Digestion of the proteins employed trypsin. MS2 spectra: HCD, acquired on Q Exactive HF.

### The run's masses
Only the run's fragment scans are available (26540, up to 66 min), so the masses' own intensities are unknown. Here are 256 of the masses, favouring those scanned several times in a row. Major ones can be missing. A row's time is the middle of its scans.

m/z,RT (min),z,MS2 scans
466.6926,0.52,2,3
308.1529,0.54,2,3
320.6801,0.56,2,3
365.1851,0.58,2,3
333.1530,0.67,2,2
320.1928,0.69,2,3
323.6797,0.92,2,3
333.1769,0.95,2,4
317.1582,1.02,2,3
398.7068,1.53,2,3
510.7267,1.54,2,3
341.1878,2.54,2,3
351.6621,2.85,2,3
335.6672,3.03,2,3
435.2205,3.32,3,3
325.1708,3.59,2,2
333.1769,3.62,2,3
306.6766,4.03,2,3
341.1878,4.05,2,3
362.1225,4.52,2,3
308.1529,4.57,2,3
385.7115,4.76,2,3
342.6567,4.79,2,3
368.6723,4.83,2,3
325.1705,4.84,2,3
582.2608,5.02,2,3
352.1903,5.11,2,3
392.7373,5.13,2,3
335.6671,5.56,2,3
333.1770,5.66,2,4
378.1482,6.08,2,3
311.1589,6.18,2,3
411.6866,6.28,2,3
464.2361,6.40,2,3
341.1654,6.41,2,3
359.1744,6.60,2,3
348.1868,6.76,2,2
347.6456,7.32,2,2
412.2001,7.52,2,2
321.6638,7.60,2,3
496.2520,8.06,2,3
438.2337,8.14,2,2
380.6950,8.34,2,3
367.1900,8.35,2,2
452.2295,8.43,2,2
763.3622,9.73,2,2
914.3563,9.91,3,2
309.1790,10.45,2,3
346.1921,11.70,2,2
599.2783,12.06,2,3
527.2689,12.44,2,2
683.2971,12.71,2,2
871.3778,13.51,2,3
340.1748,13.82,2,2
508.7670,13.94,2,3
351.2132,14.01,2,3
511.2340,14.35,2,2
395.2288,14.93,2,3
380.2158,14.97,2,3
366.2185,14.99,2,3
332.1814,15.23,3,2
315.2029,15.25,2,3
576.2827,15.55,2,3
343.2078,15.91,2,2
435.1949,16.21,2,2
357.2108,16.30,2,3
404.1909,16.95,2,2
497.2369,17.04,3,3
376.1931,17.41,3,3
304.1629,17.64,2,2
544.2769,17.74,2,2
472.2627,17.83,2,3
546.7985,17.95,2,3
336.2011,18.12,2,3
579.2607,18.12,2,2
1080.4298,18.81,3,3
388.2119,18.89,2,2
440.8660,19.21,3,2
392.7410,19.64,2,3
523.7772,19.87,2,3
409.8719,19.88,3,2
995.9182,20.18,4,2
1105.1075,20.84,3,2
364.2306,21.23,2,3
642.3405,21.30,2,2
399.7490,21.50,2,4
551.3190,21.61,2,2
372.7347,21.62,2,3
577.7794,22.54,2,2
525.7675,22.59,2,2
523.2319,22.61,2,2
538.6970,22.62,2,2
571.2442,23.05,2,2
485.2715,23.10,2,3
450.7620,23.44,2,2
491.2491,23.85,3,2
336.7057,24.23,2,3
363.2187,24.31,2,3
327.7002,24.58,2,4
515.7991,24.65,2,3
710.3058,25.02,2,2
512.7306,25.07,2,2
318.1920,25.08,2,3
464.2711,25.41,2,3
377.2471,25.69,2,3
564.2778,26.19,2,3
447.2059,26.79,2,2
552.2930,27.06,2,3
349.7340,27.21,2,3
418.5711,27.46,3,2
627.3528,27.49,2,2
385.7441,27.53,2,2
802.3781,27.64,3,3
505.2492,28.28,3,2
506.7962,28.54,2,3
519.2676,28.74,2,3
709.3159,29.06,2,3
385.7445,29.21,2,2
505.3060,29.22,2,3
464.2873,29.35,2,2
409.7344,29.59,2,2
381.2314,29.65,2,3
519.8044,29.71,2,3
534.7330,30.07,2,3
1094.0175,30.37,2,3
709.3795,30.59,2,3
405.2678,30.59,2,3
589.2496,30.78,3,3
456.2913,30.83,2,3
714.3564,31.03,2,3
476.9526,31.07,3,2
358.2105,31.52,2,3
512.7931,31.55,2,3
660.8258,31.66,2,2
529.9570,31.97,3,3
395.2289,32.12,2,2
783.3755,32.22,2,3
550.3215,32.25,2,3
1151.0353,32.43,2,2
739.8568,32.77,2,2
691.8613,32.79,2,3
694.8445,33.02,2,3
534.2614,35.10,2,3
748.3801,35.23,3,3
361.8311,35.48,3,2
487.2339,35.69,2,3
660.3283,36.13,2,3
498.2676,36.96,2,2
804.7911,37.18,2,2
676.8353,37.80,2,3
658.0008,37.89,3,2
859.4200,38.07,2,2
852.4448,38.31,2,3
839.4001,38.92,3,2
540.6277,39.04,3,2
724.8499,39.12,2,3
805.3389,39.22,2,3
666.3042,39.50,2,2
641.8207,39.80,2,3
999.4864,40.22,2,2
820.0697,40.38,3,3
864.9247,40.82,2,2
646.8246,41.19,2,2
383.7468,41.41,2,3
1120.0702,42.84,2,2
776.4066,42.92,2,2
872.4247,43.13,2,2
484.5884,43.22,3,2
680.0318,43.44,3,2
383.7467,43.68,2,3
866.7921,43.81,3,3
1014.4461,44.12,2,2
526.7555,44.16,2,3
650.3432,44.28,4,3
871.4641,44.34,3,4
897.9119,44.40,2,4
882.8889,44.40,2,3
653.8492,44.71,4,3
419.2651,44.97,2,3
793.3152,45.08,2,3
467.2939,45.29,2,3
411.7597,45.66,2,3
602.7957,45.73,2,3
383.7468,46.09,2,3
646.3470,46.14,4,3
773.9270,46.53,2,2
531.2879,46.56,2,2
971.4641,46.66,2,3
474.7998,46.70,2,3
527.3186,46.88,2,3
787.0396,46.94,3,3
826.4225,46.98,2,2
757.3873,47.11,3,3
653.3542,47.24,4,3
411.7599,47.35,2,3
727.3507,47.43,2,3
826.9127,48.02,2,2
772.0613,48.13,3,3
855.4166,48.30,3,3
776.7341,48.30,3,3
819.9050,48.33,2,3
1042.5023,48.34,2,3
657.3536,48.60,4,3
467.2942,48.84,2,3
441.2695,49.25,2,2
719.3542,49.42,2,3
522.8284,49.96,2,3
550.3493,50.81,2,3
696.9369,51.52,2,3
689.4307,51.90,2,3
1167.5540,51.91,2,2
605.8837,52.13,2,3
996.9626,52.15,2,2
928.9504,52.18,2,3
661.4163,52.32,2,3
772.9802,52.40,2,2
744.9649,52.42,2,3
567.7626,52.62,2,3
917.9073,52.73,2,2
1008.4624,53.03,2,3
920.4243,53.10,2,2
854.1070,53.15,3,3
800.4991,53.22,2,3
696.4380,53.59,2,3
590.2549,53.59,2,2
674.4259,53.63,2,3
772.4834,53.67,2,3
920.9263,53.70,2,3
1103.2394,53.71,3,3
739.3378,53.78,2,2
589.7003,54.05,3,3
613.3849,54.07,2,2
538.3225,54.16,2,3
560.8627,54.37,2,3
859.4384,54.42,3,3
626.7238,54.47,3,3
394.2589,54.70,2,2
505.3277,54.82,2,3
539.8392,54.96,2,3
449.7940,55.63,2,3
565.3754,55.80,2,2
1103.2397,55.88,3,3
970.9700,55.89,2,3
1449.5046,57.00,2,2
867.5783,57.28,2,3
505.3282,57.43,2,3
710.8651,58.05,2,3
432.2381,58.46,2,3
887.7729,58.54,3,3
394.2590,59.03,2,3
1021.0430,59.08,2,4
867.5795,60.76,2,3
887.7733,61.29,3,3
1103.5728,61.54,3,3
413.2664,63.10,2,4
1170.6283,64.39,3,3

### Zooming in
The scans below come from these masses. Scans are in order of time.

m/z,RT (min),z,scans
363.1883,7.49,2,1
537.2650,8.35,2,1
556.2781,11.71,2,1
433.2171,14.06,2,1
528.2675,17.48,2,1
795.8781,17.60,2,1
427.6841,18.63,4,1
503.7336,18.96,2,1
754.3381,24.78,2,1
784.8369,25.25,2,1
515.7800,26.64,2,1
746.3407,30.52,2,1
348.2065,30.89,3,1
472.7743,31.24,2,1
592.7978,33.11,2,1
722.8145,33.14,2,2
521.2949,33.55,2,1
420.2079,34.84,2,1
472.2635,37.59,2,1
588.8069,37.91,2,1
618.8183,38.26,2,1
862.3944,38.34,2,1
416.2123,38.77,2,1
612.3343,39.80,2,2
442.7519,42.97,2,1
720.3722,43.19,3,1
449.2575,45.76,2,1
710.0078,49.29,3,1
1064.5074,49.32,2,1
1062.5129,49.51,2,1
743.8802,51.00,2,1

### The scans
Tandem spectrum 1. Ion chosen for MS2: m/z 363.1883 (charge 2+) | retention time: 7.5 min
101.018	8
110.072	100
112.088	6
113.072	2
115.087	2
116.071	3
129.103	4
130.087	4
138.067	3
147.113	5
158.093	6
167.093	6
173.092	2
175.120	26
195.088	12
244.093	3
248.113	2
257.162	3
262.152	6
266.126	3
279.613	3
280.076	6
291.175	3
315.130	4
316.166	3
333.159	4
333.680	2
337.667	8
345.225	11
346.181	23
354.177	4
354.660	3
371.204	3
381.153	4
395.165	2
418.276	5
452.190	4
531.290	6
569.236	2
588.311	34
Matched peaks: y1 (175.120) | y3 (345.225) | y5 (531.290) | y6 (588.311) | b2 (195.088) | b3 (266.126) | b4 (381.153) | b5 (452.190) | y1-NH3 (158.093) | y2-NH3 (257.162) | b3-H2O (248.113) | a2 (167.093) | int GAD (244.093) | int GADA (315.130) | imm(H) (110.072) | imm(R-NH3) (112.088)
Best hit: HGADAVR [confident]

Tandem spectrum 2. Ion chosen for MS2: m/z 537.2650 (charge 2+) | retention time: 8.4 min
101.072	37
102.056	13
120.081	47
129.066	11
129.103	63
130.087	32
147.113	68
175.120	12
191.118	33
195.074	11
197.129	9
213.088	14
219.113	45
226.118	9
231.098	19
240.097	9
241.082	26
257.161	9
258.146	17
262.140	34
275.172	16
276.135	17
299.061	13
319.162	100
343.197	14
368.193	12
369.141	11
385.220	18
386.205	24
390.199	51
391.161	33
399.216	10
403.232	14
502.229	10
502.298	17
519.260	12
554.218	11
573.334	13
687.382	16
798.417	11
Matched peaks: y1 (147.113) | y2 (275.172) | y3 (403.232) | y4 (502.298) | y5 (573.334) | y6 (687.382) | y1-H2O (129.103) | y1-NH3 (130.087) | y2-H2O (257.161) | y2-NH3 (258.146) | y3-H2O (385.220) | y3-NH3 (386.205) | y7-NH3 (798.417) | b2-H2O (241.082) | b3-H2O (369.141) | b5-H2O (554.218) | a1 (102.056) | a2 (231.098) | imm(Q) (101.072)
Best hit: EEQNAVQQK [confident]

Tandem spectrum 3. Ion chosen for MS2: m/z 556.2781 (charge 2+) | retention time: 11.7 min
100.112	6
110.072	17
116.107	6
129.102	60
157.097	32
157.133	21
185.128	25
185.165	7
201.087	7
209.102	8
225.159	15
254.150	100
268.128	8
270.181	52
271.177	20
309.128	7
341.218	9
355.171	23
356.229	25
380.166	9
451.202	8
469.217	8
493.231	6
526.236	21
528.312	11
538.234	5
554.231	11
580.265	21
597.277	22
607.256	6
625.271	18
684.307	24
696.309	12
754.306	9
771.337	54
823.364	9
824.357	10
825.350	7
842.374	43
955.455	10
Matched peaks: y3 (355.171) | y4 (469.217) | y5 (526.236) | y6 (597.277) | y7 (684.307) | y8 (771.337) | y9 (842.374) | y10 (955.455) | b2 (157.097) | b3 (270.181) | b4 (341.218) | y2-NH3 (201.087) | y4-H2O (451.202) | y8-NH3 (754.306) | y9-H2O (824.357) | y9-NH3 (825.350) | a2 (129.102) | int IA-CO (157.133) | int IA (185.128) | int HA (209.102) | int GNH (309.128) | int AGNH (380.166) | imm(H) (110.072)
Best hit: GVIASSAGNHAQ [confident]

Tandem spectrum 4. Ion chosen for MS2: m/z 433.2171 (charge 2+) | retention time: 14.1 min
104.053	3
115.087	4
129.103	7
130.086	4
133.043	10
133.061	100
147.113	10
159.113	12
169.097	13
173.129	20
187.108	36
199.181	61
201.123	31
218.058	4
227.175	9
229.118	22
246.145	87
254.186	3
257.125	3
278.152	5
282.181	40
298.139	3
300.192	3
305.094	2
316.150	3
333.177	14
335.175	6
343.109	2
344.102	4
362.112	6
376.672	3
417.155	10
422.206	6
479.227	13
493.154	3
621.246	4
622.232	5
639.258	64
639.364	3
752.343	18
Matched peaks: y1 (147.113) | y2 (278.152) | y3 (335.175) | y4 (422.206) | y5 (479.227) | y6 (639.258) | y7 (752.343) | y7²⁺ (376.672) | b2 (227.175) | y1-H2O (129.103) | y1-NH3 (130.086) | y6-H2O (621.246) | y6-NH3 (622.232) | a2 (199.181) | int C(cam)GS (305.094) | int C(cam)GSG (362.112) | imm(M) (104.053) | imm(C(cam)) (133.043)
Best hit: IIC(cam)GSGMK [confident]

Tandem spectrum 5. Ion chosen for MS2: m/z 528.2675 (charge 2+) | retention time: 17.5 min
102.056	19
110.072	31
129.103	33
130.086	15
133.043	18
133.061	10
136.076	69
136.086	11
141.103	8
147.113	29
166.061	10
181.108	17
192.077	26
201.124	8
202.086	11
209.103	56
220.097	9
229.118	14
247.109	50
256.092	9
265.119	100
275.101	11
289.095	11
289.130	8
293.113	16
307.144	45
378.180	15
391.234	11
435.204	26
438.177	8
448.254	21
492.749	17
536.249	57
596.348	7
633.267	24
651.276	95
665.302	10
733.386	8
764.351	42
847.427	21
Matched peaks: y1 (147.113) | y3 (391.234) | y4 (448.254) | y7 (733.386) | y8 (847.427) | y9²⁺ (492.749) | b2 (209.103) | b4 (438.177) | b7 (665.302) | y1-H2O (129.103) | y1-NH3 (130.086) | a2 (181.108) | imm(H) (110.072)
Best hit: AHNDAVGPFK [confident]

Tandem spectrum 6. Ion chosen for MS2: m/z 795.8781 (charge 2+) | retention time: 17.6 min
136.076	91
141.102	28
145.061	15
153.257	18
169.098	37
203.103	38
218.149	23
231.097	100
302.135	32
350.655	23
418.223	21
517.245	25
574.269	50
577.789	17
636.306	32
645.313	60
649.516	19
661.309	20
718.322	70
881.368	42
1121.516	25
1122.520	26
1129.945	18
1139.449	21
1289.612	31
Matched peaks: y2 (218.149) | y4 (418.223) | y11 (1121.516) | y13 (1289.612) | y13²⁺ (645.313) | b2 (231.097) | b3 (302.135) | y13-H2O²⁺ (636.306) | a2 (203.103) | int AP-CO (141.102) | int AP (169.098) | y11 isotope (1122.520)
Best hit: TEAPATETTEAAAEAK [probable]

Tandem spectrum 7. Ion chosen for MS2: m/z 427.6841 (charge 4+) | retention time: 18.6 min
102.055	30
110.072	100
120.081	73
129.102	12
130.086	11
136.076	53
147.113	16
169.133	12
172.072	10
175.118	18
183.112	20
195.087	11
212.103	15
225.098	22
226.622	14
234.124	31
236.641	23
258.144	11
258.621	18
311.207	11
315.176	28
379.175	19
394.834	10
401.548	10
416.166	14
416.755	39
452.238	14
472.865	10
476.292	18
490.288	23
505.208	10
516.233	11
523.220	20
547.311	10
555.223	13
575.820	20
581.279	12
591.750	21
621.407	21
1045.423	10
Matched peaks: y1 (175.118) | y3 (379.175) | y4 (516.233) | y4²⁺ (258.621) | y9²⁺ (555.223) | y10³⁺ (416.166) | y3-CH4SO (315.176) | y4-CH4SO (452.238) | y4-CH4SO²⁺ (226.622) | b5-H2O (581.279) | b9-H2O (1045.423) | b9-H2O²⁺ (523.220) | int HG (195.087) | int SH (225.098) | imm(E) (102.055) | imm(H) (110.072) | imm(F) (120.081) | imm(Y) (136.076)
Best hit: LNFSHGDYEEHGM(ox)R [probable]

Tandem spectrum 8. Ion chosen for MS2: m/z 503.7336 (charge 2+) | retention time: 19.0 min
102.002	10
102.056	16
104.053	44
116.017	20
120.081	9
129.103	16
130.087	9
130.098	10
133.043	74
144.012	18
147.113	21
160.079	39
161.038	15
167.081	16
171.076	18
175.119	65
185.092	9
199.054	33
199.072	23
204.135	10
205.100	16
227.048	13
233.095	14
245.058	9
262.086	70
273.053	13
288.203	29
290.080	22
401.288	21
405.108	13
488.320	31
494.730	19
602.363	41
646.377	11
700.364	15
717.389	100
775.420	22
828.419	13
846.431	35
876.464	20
Matched peaks: y1 (175.119) | y2 (288.203) | y3 (401.288) | y4 (488.320) | y5 (602.363) | y6 (717.389) | y7 (846.431) | b2 (290.080) | b3 (405.108) | y6-NH3 (700.364) | y7-H2O (828.419) | a1 (133.043) | a2 (262.086) | precursor-H2O²⁺ (494.730) | imm(E) (102.056)
Best hit: C(cam)EDNSLIR [confident]

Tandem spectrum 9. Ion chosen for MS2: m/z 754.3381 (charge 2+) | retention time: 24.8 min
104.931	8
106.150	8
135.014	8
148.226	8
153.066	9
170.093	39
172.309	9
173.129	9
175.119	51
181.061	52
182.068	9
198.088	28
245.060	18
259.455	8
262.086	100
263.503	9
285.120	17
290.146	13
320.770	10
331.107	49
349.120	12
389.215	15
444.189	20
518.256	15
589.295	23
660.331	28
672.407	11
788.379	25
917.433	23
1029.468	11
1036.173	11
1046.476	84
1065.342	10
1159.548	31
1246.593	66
Matched peaks: y1 (175.119) | y2 (290.146) | y3 (389.215) | y4 (518.256) | y5 (589.295) | y6 (660.331) | y8 (917.433) | y9 (1046.476) | y11 (1246.593) | b2 (262.086) | b3 (349.120) | b2-CH4SO (198.088) | b2-NH3 (245.060) | b3-CH4SO (285.120) | b3-H2O (331.107) | b4-H2O (444.189)
Best hit: NM(ox)SIEEQAAEVDR [confident]

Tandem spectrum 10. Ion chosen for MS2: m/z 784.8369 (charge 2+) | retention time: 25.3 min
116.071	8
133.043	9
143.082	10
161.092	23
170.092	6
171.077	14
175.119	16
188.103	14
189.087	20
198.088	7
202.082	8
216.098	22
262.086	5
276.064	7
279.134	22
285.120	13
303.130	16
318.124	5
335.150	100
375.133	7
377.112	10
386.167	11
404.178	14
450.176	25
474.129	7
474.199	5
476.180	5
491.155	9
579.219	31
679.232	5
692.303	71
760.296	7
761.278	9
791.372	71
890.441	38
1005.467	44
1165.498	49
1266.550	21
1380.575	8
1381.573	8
Matched peaks: y1 (175.119) | y2 (335.150) | y3 (450.176) | y4 (579.219) | y5 (692.303) | y6 (791.372) | y7 (890.441) | y8 (1005.467) | y9 (1165.498) | y10 (1266.550) | b2 (189.087) | b3 (303.130) | b4 (404.178) | b6 (679.232) | y2-NH3 (318.124) | b2-H2O (171.077) | b3-H2O (285.120) | b4-H2O (386.167) | b7-H2O (760.296) | b7-NH3 (761.278) | a2 (161.092) | int NT-CO (188.103) | int NT-H2O (198.088) | int SN (202.082) | int NT (216.098) | int TC(cam) (262.086) | int C(cam)D (276.064) | int C(cam)DV (375.133) | int TC(cam)D (377.112) | int C(cam)DVV (474.199) | int TC(cam)DV (476.180) | int NTC(cam)D (491.155) | imm(C(cam)) (133.043)
Best hit: TSNTC(cam)DVVLEDC(cam)R [confident]

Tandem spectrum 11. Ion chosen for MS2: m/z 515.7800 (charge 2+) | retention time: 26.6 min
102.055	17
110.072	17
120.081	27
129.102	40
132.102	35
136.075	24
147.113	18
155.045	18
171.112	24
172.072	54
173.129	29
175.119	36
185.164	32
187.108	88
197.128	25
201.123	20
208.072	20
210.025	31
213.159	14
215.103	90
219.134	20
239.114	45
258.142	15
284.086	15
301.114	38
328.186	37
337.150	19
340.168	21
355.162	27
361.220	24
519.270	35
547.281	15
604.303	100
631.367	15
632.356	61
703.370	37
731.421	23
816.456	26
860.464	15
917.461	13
Matched peaks: y1 (175.119) | y3 (361.220) | y5 (547.281) | y6 (604.303) | y7 (703.370) | y8 (816.456) | b2 (215.103) | b3 (328.186) | a2 (187.108)
Best hit: DVLVGADSVR [probable]

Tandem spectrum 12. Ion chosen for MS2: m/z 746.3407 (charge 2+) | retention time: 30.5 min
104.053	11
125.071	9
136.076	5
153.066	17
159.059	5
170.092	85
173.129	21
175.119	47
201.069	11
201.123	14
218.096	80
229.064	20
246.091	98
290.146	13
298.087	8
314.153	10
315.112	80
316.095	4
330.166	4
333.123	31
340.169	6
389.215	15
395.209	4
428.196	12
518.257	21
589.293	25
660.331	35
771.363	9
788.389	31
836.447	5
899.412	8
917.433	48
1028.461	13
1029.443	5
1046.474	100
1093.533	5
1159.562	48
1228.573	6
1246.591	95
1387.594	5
Against scan 9, the neutral mass is about 15.99 Da lighter. Recurring here: scan 9's y2, y3, y4, y5, y6, y8, y9 and y11. Shifted by that mass: that scan's b2 to 246.091, b3 to 333.123.
Matched peaks: y1 (175.119) | y2 (290.146) | y3 (389.215) | y4 (518.257) | y5 (589.293) | y6 (660.331) | y7 (788.389) | y8 (917.433) | y9 (1046.474) | y10 (1159.562) | y11 (1246.591) | b2 (246.091) | b3 (333.123) | y7-NH3 (771.363) | y9-H2O (1028.461) | y9-NH3 (1029.443) | y11-H2O (1228.573) | b2-NH3 (229.064) | b3-H2O (315.112) | b3-NH3 (316.095) | b4-H2O (428.196) | a2 (218.096) | int SI-CO (173.129) | int SI (201.123) | int SIE (330.166) | imm(M) (104.053)
Best hit: NMSIEEQAAEVDR [confident]

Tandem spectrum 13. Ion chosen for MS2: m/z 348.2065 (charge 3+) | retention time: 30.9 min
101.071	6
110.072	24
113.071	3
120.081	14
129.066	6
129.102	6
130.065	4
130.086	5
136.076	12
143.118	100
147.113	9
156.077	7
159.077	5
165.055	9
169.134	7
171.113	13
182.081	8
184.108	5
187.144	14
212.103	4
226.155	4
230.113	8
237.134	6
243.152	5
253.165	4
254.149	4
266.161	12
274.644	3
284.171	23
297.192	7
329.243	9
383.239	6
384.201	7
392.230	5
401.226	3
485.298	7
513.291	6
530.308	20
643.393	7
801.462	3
Matched peaks: y1 (147.113) | y2 (284.171) | y3 (383.239) | y4 (530.308) | y5 (643.393) | y7 (801.462) | b2 (171.113) | y1-H2O (129.102) | y1-NH3 (130.086) | y2-H2O (266.161) | y7-H2O²⁺ (392.230) | a2 (143.118) | int AG-CO (101.071) | int AG (129.066) | int GT (159.077) | int AGT-H2O (212.103) | int AGT (230.113) | int VH (237.134) | int FVH (384.201) | imm(H) (110.072) | imm(F) (120.081)
Best hit: GIAGTIFVHK [confident]

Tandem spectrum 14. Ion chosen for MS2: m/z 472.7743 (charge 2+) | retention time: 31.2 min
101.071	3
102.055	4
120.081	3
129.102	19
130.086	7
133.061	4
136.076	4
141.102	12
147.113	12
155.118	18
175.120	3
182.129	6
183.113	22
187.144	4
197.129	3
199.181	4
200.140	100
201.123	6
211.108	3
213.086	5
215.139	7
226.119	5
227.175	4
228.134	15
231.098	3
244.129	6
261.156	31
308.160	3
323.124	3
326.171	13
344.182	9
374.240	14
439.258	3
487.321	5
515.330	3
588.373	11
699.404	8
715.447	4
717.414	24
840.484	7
Matched peaks: y1 (147.113) | y2 (261.156) | y3 (374.240) | y4 (487.321) | y5 (588.373) | y6 (717.414) | b2 (228.134) | y1-H2O (129.102) | y1-NH3 (130.086) | y2-NH3 (244.129) | y6-H2O (699.404) | b2-NH3 (211.108) | a2 (200.140) | int TI-CO (187.144) | int TI-H2O (197.129) | int II-CO (199.181) | int ET-H2O (213.086) | int TI (215.139) | int II (227.175) | int ET (231.098) | int LET-H2O (326.171) | int LET (344.182) | imm(E) (102.055)
Best hit: NLETIINK [confident]

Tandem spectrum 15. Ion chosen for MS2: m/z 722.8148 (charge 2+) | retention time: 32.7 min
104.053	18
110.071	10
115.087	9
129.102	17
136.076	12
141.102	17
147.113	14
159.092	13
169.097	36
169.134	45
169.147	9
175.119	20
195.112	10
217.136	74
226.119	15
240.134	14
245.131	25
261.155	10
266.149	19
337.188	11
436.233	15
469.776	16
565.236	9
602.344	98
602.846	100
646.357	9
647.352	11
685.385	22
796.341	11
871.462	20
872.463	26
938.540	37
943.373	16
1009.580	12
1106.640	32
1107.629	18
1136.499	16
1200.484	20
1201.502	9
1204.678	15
Matched peaks: y1 (147.113) | y2 (261.155) | y6 (796.341) | y7 (943.373) | y8²⁺ (565.236) | y9 (1200.484) | b2 (245.131) | y1-H2O (129.102) | y9-CH4SO (1136.499) | a2 (217.136) | imm(M) (104.053) | imm(Y) (136.076) | imm(W) (159.092)
Best hit: IMAWM(ox)QDEYNK [probable]

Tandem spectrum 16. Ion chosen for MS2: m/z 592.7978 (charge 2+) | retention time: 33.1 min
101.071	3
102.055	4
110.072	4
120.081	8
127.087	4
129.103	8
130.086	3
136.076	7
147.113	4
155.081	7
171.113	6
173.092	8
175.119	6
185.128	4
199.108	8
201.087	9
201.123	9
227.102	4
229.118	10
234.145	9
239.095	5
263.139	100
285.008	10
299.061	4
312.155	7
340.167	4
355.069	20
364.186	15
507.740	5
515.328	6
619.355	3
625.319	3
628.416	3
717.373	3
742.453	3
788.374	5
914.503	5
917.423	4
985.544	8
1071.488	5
Matched peaks: y1 (147.113) | y2 (234.145) | y5 (625.319) | y6 (788.374) | y7 (917.423) | y8²⁺ (507.740) | y9 (1071.488) | b2 (171.113) | y1-H2O (129.103) | y1-NH3 (130.086) | imm(E) (102.055) | imm(Y) (136.076)
Best hit: IGPEYLYDSK [probable]

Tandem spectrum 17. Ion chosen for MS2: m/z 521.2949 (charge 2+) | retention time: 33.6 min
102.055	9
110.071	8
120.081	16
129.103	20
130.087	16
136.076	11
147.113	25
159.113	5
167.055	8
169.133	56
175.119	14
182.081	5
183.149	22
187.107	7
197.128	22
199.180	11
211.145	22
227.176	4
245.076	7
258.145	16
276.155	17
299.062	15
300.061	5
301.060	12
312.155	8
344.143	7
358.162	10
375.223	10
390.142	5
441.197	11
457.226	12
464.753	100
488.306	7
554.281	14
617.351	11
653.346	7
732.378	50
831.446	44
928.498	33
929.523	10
Matched peaks: y1 (147.113) | y2 (276.155) | y3 (375.223) | y4 (488.306) | y5 (617.351) | y6 (732.378) | y7 (831.446) | y8 (928.498) | y8²⁺ (464.753) | b2 (211.145) | b5 (554.281) | y1-H2O (129.103) | y1-NH3 (130.087) | y2-H2O (258.145) | a2 (183.149) | int PV-CO (169.133) | int PV (197.128) | int DE (245.076) | int PVD (312.155) | int VDE (344.143) | int DEL (358.162) | int PVDE (441.197) | int VDEL (457.226) | int PVDELV (653.346) | imm(E) (102.055)
Best hit: LPVDELVEK [confident]

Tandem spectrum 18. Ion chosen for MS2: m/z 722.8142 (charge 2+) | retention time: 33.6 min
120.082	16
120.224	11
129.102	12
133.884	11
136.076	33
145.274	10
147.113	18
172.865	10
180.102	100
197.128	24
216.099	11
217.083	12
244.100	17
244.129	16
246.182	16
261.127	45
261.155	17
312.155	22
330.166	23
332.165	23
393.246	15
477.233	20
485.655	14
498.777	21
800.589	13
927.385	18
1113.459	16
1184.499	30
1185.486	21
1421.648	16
Matched peaks: y1 (147.113) | y2 (261.155) | y7 (927.385) | y8 (1113.459) | y9 (1184.499) | b2 (261.127) | b3 (332.165) | y1-H2O (129.102) | y2-NH3 (244.129) | b2-CH4SO (197.128) | imm(Y) (136.076)
Best hit: IM(ox)AWMQDEYNK [confident]

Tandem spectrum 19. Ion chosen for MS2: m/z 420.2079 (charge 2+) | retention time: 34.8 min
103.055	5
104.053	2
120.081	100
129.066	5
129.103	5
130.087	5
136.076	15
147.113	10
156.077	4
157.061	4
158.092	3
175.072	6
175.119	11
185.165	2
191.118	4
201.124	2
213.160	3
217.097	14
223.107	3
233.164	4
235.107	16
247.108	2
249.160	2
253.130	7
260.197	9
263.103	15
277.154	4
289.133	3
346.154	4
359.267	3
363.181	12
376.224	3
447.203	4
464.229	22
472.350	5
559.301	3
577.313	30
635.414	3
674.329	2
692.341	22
Matched peaks: y1 (175.119) | y3 (363.181) | y4 (464.229) | y5 (577.313) | y6 (692.341) | b2 (263.103) | y1-NH3 (158.092) | y2-NH3 (289.133) | y3-NH3 (346.154) | y4-NH3 (447.203) | y5-H2O (559.301) | y6-H2O (674.329) | a2 (235.107) | imm(M) (104.053) | imm(F) (120.081)
Best hit: FDLTGMR [confident]

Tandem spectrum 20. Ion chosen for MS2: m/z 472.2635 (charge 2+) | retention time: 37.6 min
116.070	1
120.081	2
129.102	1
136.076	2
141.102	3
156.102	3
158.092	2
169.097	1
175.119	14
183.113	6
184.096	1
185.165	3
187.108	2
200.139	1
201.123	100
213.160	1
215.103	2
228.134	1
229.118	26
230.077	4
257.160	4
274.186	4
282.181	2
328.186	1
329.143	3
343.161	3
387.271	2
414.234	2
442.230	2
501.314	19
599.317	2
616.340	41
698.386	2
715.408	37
Matched peaks: y1 (175.119) | y2 (274.186) | y3 (387.271) | y4 (501.314) | y5 (616.340) | y6 (715.408) | b2 (229.118) | b3 (328.186) | y1-NH3 (158.092) | y2-NH3 (257.160) | y5-NH3 (599.317) | y6-NH3 (698.386) | a2 (201.123) | int LV-CO (185.165) | int VD-CO (187.108) | int NI-CO (200.139) | int LV (213.160) | int VD (215.103) | int NI (228.134) | int DN (230.077) | int VDN (329.143) | int DNI (343.161) | int LVDN (442.230)
Best hit: DLVDNIVR [confident]

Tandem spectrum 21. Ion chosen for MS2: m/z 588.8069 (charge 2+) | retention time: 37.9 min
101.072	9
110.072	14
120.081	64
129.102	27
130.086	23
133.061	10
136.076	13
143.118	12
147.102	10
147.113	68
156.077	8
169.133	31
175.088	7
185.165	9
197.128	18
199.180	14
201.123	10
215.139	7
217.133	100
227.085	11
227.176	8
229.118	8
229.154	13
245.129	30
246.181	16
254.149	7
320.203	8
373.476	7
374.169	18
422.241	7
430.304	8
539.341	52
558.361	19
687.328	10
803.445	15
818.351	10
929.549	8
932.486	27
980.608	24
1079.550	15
Matched peaks: y1 (147.113) | y2 (246.181) | y4 (430.304) | y6 (558.361) | y8 (803.445) | y9 (932.486) | y10 (1079.550) | b2 (245.129) | b3 (374.169) | b8 (818.351) | y1-H2O (129.102) | y1-NH3 (130.086) | y2-NH3 (229.154) | a2 (217.133) | imm(F) (120.081)
Best hit: PFENMGAALVK [confident]

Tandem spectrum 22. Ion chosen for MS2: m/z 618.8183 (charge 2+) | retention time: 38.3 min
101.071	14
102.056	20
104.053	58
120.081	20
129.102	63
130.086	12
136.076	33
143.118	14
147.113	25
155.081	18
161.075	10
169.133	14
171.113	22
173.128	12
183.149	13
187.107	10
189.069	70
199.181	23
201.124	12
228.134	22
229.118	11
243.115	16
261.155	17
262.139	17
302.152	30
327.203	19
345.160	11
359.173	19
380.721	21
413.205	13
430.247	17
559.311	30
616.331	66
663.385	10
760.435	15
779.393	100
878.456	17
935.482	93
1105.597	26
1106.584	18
Matched peaks: y1 (147.113) | y2 (262.139) | y5 (559.311) | y6 (616.331) | y7 (779.393) | y8 (878.456) | y9 (935.482) | y11 (1105.597) | b2 (189.069) | b3 (302.152) | b4 (359.173) | y1-H2O (129.102) | y1-NH3 (130.086) | a2 (161.075) | int GI-CO (143.118) | int GP (155.081) | int GI (171.113) | int SL-CO (173.128) | int SL (201.124) | int GIG (228.134) | int LD (229.118) | int GIGV (327.203) | int PSLD (413.205) | imm(M) (104.053) | imm(Y) (136.076)
Best hit: MGIGVYGPSLDK [confident]

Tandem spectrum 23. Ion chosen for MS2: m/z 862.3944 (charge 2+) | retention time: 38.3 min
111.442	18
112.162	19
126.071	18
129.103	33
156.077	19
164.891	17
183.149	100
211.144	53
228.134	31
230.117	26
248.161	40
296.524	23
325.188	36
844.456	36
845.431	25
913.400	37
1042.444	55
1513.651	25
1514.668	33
Matched peaks: y2 (248.161) | y7 (913.400) | y8 (1042.444) | y12 (1513.651) | b2 (211.144) | b3 (325.188) | y1-H2O (129.103) | a2 (183.149) | int LN (228.134)
Best hit: PLNEDIEDYC(cam)NITK [probable]

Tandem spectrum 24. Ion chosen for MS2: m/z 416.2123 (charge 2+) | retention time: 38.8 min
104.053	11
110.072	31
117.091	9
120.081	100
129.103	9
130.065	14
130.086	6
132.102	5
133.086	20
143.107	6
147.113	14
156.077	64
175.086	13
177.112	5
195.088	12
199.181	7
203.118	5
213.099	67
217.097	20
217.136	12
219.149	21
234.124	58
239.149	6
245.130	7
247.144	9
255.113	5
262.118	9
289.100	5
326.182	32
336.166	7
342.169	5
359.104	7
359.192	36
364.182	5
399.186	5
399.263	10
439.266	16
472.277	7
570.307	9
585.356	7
Matched peaks: y1 (156.077) | y2 (213.099) | y3 (326.182) | y4 (439.266) | y5 (570.307) | y6²⁺ (359.192) | b2 (262.118) | y2-H2O (195.088) | a2 (234.124) | int MI-CO (217.136) | int MI (245.130) | imm(M) (104.053) | imm(H) (110.072) | imm(F) (120.081)
Best hit: NFMIIGH [confident]

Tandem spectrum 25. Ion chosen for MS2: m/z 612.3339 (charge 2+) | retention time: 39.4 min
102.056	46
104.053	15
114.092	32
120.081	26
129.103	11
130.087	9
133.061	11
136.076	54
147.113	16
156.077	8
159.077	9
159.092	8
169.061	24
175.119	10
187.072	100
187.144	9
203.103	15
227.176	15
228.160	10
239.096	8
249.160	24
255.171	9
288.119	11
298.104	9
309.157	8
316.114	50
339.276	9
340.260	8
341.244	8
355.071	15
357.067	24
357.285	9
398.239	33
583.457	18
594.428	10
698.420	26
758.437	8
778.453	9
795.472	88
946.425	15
Matched peaks: y1 (147.113) | y6 (698.420) | y7 (795.472) | y7²⁺ (398.239) | b2 (187.072) | b3 (316.114) | y1-H2O (129.103) | y1-NH3 (130.087) | y7-NH3 (778.453) | b2-H2O (169.061) | b3-H2O (298.104) | a1 (102.056) | a2 (159.077) | a3 (288.119) | int PPN (309.157)
Best hit: (ac)-SGELPPNINIK [likely]

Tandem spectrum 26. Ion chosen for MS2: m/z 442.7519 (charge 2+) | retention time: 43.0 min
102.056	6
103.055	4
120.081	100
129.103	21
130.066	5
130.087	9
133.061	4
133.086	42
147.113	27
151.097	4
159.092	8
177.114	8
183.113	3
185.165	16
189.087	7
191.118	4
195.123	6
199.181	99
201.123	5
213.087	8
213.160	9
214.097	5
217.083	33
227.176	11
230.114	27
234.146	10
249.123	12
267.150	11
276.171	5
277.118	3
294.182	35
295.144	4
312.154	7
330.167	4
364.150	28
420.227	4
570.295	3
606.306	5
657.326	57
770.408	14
Matched peaks: y1 (147.113) | y2 (294.182) | y4 (570.295) | y5 (657.326) | y6 (770.408) | b2 (227.176) | y1-H2O (129.103) | y1-NH3 (130.087) | y2-H2O (276.171) | a2 (199.181) | int IS-H2O (183.113) | int SE-CO (189.087) | int IS (201.123) | int SE (217.083) | int EF-CO (249.123) | int FF-CO (267.150) | int EF (277.118) | int FF (295.144) | int ISE-H2O (312.154) | int ISE (330.167) | int SEF (364.150) | imm(E) (102.056) | imm(F) (120.081)
Best hit: LISEFFK isolated at M+1 [confident]

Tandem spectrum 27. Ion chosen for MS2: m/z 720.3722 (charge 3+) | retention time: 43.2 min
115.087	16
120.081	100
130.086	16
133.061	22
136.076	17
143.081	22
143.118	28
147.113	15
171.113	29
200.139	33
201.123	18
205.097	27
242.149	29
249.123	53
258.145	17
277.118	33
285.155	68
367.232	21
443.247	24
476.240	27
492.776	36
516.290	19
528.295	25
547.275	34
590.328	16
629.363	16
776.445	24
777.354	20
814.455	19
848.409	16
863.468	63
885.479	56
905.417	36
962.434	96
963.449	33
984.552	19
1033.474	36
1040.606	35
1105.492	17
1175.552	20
Matched peaks: y1 (147.113) | y4 (476.240) | y5 (547.275) | y7 (777.354) | y8 (848.409) | y9 (905.417) | y10 (962.434) | y11 (1033.474) | y13 (1175.552) | b2 (205.097) | b9 (814.455) | b10 (885.479) | b11 (984.552) | y1-NH3 (130.086) | y2-H2O (258.145) | int AA-CO (115.087) | int AA (143.081) | int VA-CO (143.118) | int VA (171.113) | int VT (201.123) | int AVA (242.149) | int PVAV (367.232) | imm(F) (120.081)
Best hit: FGVTAAAPVAVAAAGGATEAAEEK [confident]

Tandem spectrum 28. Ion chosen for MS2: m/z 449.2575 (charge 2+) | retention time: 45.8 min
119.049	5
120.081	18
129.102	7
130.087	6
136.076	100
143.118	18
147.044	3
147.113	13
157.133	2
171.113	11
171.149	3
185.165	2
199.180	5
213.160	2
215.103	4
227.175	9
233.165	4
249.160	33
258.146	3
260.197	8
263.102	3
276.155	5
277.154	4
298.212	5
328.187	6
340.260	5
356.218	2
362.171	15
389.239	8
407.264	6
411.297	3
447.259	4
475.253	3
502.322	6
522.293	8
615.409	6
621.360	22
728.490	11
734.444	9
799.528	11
Matched peaks: y1 (147.113) | y2 (260.197) | y3 (407.264) | y4 (522.293) | y5 (621.360) | y6 (734.444) | b2 (277.154) | y1-H2O (129.102) | y1-NH3 (130.087) | a2 (249.160) | int LV-CO (185.165) | int LV (213.160) | int VD (215.103) | int DF (263.102) | int LVD (328.187) | int VDF (362.171) | int LVDF (475.253) | imm(F) (120.081) | imm(Y) (136.076)
Best hit: YLVDFIK [confident]

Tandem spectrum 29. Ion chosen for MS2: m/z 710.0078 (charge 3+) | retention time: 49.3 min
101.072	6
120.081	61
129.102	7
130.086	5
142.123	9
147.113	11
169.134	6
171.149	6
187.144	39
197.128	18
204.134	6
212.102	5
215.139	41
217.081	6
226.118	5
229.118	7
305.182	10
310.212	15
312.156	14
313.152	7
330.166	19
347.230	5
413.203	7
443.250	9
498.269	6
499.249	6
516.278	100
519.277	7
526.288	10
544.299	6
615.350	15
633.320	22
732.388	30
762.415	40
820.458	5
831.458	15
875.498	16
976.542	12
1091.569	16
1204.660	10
Matched peaks: y1 (147.113) | y3 (347.230) | y5 (519.277) | y6 (633.320) | y7 (732.388) | y8 (831.458) | y1-H2O (129.102) | y1-NH3 (130.086) | int EVT-H2O (312.156) | int EVT (330.166) | imm(F) (120.081)
Best hit: FDGTIEVTDDGFVVNGDSIK [probable]
Probable co-eluting peptide: LTLDTIFVPNTGK, 2+, precursor 709.90. Ions: y2 (204.134) | b2 (215.139) | y3 (305.182) | b4 (443.250) | y5 (516.278) | b5 (544.299) | y6 (615.350) | y7 (762.415) | y8 (875.498) | y9 (976.542) | y10 (1091.569) | y11 (1204.660)

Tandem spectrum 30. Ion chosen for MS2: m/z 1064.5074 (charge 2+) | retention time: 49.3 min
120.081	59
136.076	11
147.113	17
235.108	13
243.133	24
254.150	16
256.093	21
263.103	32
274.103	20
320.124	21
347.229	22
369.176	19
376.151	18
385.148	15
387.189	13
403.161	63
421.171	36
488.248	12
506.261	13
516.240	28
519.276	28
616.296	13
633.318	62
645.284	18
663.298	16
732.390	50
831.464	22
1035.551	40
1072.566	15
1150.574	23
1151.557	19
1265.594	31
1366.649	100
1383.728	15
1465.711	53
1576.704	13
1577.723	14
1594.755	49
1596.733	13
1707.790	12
Same neutral mass as scan 29, in a different charge state and at about the same time. Recurring here: that scan's y1, y3, y5, y6, y7 and y8.
Matched peaks: y1 (147.113) | y3 (347.229) | y5 (519.276) | y6 (633.318) | y7 (732.390) | y8 (831.464) | y10 (1035.551) | y11 (1150.574) | y12 (1265.594) | y13 (1366.649) | y14 (1465.711) | y15 (1594.755) | b2 (263.103) | b3 (320.124) | b4 (421.171) | b6 (663.298) | y6-NH3 (616.296) | y15-NH3 (1577.723) | b4-H2O (403.161) | b5-H2O (516.240) | b6-H2O (645.284) | a2 (235.108) | int IE (243.133) | int DGT-H2O (256.093) | int DGT (274.103) | int DGTI (387.189) | imm(F) (120.081)
Best hit: FDGTIEVTDDGFVVNGDSIK [confident]

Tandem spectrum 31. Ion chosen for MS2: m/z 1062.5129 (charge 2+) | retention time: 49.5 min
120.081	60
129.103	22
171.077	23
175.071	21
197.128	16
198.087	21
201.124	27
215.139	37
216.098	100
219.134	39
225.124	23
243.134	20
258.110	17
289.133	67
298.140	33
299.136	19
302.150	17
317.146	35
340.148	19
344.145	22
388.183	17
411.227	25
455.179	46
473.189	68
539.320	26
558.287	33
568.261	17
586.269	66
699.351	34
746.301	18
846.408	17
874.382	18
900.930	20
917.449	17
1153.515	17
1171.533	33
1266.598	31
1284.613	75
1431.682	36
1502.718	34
Matched peaks: y2 (219.134) | b2 (243.134) | b4 (473.189) | b5 (586.269) | b6 (746.301) | b10 (1171.533) | b11 (1284.613) | b12 (1431.682) | b13 (1502.718) | y2-H2O (201.124) | b2-H2O (225.124) | b3-H2O (340.148) | b4-H2O (455.179) | b5-H2O (568.261) | b10-H2O (1153.515) | b11-H2O (1266.598) | b16-H2O²⁺ (900.930) | a2 (215.139) | int SS (175.071) | int TN-H2O (198.087) | int TN (216.098) | int C(cam)K (289.133) | int PEA (298.140) | int TNT-H2O (299.136) | int TNT (317.146) | int LDD (344.145) | int ATNT (388.183) | int PEAI (411.227) | imm(F) (120.081)
Best hit: ELDDIC(cam)KPEAIFATNTSSL [confident]

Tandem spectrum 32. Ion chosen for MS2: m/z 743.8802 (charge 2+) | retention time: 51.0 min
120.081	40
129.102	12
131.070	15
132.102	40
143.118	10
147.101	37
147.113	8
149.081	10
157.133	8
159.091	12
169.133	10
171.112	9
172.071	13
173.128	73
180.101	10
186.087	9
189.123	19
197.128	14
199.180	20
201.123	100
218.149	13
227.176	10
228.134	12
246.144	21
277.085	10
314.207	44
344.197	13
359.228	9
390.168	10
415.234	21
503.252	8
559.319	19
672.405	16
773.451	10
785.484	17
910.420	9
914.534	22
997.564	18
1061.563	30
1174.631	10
Matched peaks: y1 (132.102) | y2 (189.123) | y3 (246.144) | y4 (359.228) | y8 (773.451) | b2 (172.071) | b9 (910.420) | y2-H2O (171.112) | y3-H2O (228.134) | int PVF (344.197) | int PVFA (415.234) | imm(F) (120.081)
Best hit: GNLDNAEPVFAIGGL [confident]

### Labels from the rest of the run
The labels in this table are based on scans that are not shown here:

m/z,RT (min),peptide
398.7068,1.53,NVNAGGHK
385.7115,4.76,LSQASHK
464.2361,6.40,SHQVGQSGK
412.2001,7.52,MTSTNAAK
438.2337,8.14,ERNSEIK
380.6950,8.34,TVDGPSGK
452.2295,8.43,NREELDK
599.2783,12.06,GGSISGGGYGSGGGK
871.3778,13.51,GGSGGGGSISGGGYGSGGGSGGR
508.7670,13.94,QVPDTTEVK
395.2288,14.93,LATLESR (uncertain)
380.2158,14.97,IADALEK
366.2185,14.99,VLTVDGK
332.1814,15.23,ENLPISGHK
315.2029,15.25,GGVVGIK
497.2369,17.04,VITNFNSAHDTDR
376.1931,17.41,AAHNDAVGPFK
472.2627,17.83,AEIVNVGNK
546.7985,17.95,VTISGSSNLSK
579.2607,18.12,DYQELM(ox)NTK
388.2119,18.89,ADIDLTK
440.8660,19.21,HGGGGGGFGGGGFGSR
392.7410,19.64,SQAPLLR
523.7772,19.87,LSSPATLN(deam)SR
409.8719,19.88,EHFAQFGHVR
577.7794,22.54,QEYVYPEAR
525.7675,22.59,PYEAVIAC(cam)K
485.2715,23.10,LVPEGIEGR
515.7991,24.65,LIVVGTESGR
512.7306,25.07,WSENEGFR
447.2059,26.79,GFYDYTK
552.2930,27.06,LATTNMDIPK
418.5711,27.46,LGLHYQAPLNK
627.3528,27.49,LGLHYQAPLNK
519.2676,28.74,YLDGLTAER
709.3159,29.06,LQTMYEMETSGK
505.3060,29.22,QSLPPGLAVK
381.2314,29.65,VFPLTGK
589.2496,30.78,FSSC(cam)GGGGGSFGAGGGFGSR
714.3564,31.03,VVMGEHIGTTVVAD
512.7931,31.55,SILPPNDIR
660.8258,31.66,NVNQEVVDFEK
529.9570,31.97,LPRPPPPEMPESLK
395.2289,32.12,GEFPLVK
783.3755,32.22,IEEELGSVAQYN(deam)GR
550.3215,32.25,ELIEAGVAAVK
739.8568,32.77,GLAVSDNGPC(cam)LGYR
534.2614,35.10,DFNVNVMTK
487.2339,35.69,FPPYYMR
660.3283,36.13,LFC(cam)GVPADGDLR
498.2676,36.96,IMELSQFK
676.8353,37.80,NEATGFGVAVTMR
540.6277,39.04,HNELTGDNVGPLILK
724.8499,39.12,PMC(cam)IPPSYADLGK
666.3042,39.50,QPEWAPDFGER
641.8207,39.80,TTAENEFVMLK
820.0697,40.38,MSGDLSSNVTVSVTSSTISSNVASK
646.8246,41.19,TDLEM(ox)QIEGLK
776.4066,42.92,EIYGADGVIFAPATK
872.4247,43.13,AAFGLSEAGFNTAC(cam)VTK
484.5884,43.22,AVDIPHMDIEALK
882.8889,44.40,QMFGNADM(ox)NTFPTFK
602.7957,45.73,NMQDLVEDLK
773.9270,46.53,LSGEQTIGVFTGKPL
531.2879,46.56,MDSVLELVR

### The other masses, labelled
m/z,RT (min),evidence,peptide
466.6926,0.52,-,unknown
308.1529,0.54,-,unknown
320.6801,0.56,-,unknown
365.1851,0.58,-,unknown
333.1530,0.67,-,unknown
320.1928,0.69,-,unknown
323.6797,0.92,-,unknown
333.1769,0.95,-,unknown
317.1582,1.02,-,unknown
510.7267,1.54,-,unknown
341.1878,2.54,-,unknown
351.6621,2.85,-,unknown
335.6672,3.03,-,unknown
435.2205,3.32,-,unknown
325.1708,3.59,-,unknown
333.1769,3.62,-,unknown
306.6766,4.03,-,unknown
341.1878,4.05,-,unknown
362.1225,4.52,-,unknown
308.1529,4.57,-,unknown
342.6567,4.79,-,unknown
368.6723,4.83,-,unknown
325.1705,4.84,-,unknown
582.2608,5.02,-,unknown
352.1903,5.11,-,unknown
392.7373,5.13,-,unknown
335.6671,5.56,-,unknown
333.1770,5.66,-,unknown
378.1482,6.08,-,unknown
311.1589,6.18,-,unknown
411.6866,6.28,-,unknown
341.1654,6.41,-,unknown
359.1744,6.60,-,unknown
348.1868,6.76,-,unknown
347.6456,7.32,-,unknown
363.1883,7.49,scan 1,HGADAVR
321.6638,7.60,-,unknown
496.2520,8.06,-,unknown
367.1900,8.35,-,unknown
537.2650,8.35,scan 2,EEQNAVQQK
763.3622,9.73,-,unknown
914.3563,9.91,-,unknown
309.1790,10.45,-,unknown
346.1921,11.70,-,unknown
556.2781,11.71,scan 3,GVIASSAGNHAQ
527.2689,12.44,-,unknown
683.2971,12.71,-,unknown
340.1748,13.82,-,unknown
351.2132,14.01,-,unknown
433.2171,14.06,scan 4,IIC(cam)GSGMK
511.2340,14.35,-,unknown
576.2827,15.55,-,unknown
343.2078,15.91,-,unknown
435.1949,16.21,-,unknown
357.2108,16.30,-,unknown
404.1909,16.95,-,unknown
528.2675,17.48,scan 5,AHNDAVGPFK
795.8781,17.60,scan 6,TEAPATETTEAAAEAK
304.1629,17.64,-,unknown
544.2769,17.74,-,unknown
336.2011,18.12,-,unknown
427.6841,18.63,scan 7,LNFSHGDYEEHGM(ox)R
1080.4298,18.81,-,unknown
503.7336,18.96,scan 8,C(cam)EDNSLIR
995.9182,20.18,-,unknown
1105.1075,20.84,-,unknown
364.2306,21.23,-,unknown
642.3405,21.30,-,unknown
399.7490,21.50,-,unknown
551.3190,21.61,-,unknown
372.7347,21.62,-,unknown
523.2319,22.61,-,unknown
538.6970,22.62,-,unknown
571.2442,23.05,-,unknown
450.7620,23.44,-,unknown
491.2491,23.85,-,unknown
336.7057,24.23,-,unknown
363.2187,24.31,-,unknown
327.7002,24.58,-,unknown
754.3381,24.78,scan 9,NM(ox)SIEEQAAEVDR
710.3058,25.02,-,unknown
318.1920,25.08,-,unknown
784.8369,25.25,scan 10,TSNTC(cam)DVVLEDC(cam)R
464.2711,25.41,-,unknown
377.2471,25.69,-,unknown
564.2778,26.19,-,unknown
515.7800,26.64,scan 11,DVLVGADSVR
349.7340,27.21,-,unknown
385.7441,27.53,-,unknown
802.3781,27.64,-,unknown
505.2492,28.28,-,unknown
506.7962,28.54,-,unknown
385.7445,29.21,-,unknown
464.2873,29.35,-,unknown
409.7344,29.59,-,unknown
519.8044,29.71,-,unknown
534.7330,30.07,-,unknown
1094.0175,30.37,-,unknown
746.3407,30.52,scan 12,NMSIEEQAAEVDR
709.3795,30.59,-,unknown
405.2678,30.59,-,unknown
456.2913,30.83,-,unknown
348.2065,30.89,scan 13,GIAGTIFVHK
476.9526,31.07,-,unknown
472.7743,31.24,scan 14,NLETIINK
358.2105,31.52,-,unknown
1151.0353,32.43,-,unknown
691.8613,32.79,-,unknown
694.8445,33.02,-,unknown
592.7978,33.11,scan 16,IGPEYLYDSK
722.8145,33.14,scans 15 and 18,IM(ox)AWMQDEYNK
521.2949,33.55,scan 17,LPVDELVEK
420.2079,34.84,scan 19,FDLTGMR
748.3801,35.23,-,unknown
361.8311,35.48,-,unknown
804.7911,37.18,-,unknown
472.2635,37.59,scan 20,DLVDNIVR
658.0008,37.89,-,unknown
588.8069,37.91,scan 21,PFENMGAALVK
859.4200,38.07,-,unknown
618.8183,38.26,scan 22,MGIGVYGPSLDK
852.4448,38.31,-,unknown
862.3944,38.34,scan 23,PLNEDIEDYC(cam)NITK
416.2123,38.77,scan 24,NFMIIGH
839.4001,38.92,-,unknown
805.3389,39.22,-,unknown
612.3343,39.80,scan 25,(ac)-SGELPPNINIK (uncertain)
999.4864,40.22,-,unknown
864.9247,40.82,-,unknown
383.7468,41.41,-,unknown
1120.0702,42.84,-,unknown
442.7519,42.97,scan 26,LISEFFK isolated at M+1
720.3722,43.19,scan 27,FGVTAAAPVAVAAAGGATEAAEEK
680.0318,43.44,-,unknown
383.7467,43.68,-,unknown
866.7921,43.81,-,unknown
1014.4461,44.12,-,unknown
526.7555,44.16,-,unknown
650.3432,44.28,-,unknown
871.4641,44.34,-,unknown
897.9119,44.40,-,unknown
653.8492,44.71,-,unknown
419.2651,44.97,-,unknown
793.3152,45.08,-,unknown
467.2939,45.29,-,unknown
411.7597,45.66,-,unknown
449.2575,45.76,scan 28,YLVDFIK
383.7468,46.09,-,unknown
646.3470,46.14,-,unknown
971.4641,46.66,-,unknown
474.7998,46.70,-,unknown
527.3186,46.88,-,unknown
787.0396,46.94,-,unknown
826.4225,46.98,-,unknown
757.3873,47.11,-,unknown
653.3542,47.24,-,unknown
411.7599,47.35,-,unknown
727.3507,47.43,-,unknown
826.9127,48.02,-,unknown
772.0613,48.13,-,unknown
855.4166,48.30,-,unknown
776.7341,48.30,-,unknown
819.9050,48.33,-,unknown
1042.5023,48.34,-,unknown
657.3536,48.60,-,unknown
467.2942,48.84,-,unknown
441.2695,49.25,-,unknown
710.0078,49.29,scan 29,FDGTIEVTDDGFVVNGDSIK
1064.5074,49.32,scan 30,FDGTIEVTDDGFVVNGDSIK
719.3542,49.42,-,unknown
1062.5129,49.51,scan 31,ELDDIC(cam)KPEAIFATNTSSL
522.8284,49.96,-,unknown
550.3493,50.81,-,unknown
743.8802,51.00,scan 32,GNLDNAEPVFAIGGL
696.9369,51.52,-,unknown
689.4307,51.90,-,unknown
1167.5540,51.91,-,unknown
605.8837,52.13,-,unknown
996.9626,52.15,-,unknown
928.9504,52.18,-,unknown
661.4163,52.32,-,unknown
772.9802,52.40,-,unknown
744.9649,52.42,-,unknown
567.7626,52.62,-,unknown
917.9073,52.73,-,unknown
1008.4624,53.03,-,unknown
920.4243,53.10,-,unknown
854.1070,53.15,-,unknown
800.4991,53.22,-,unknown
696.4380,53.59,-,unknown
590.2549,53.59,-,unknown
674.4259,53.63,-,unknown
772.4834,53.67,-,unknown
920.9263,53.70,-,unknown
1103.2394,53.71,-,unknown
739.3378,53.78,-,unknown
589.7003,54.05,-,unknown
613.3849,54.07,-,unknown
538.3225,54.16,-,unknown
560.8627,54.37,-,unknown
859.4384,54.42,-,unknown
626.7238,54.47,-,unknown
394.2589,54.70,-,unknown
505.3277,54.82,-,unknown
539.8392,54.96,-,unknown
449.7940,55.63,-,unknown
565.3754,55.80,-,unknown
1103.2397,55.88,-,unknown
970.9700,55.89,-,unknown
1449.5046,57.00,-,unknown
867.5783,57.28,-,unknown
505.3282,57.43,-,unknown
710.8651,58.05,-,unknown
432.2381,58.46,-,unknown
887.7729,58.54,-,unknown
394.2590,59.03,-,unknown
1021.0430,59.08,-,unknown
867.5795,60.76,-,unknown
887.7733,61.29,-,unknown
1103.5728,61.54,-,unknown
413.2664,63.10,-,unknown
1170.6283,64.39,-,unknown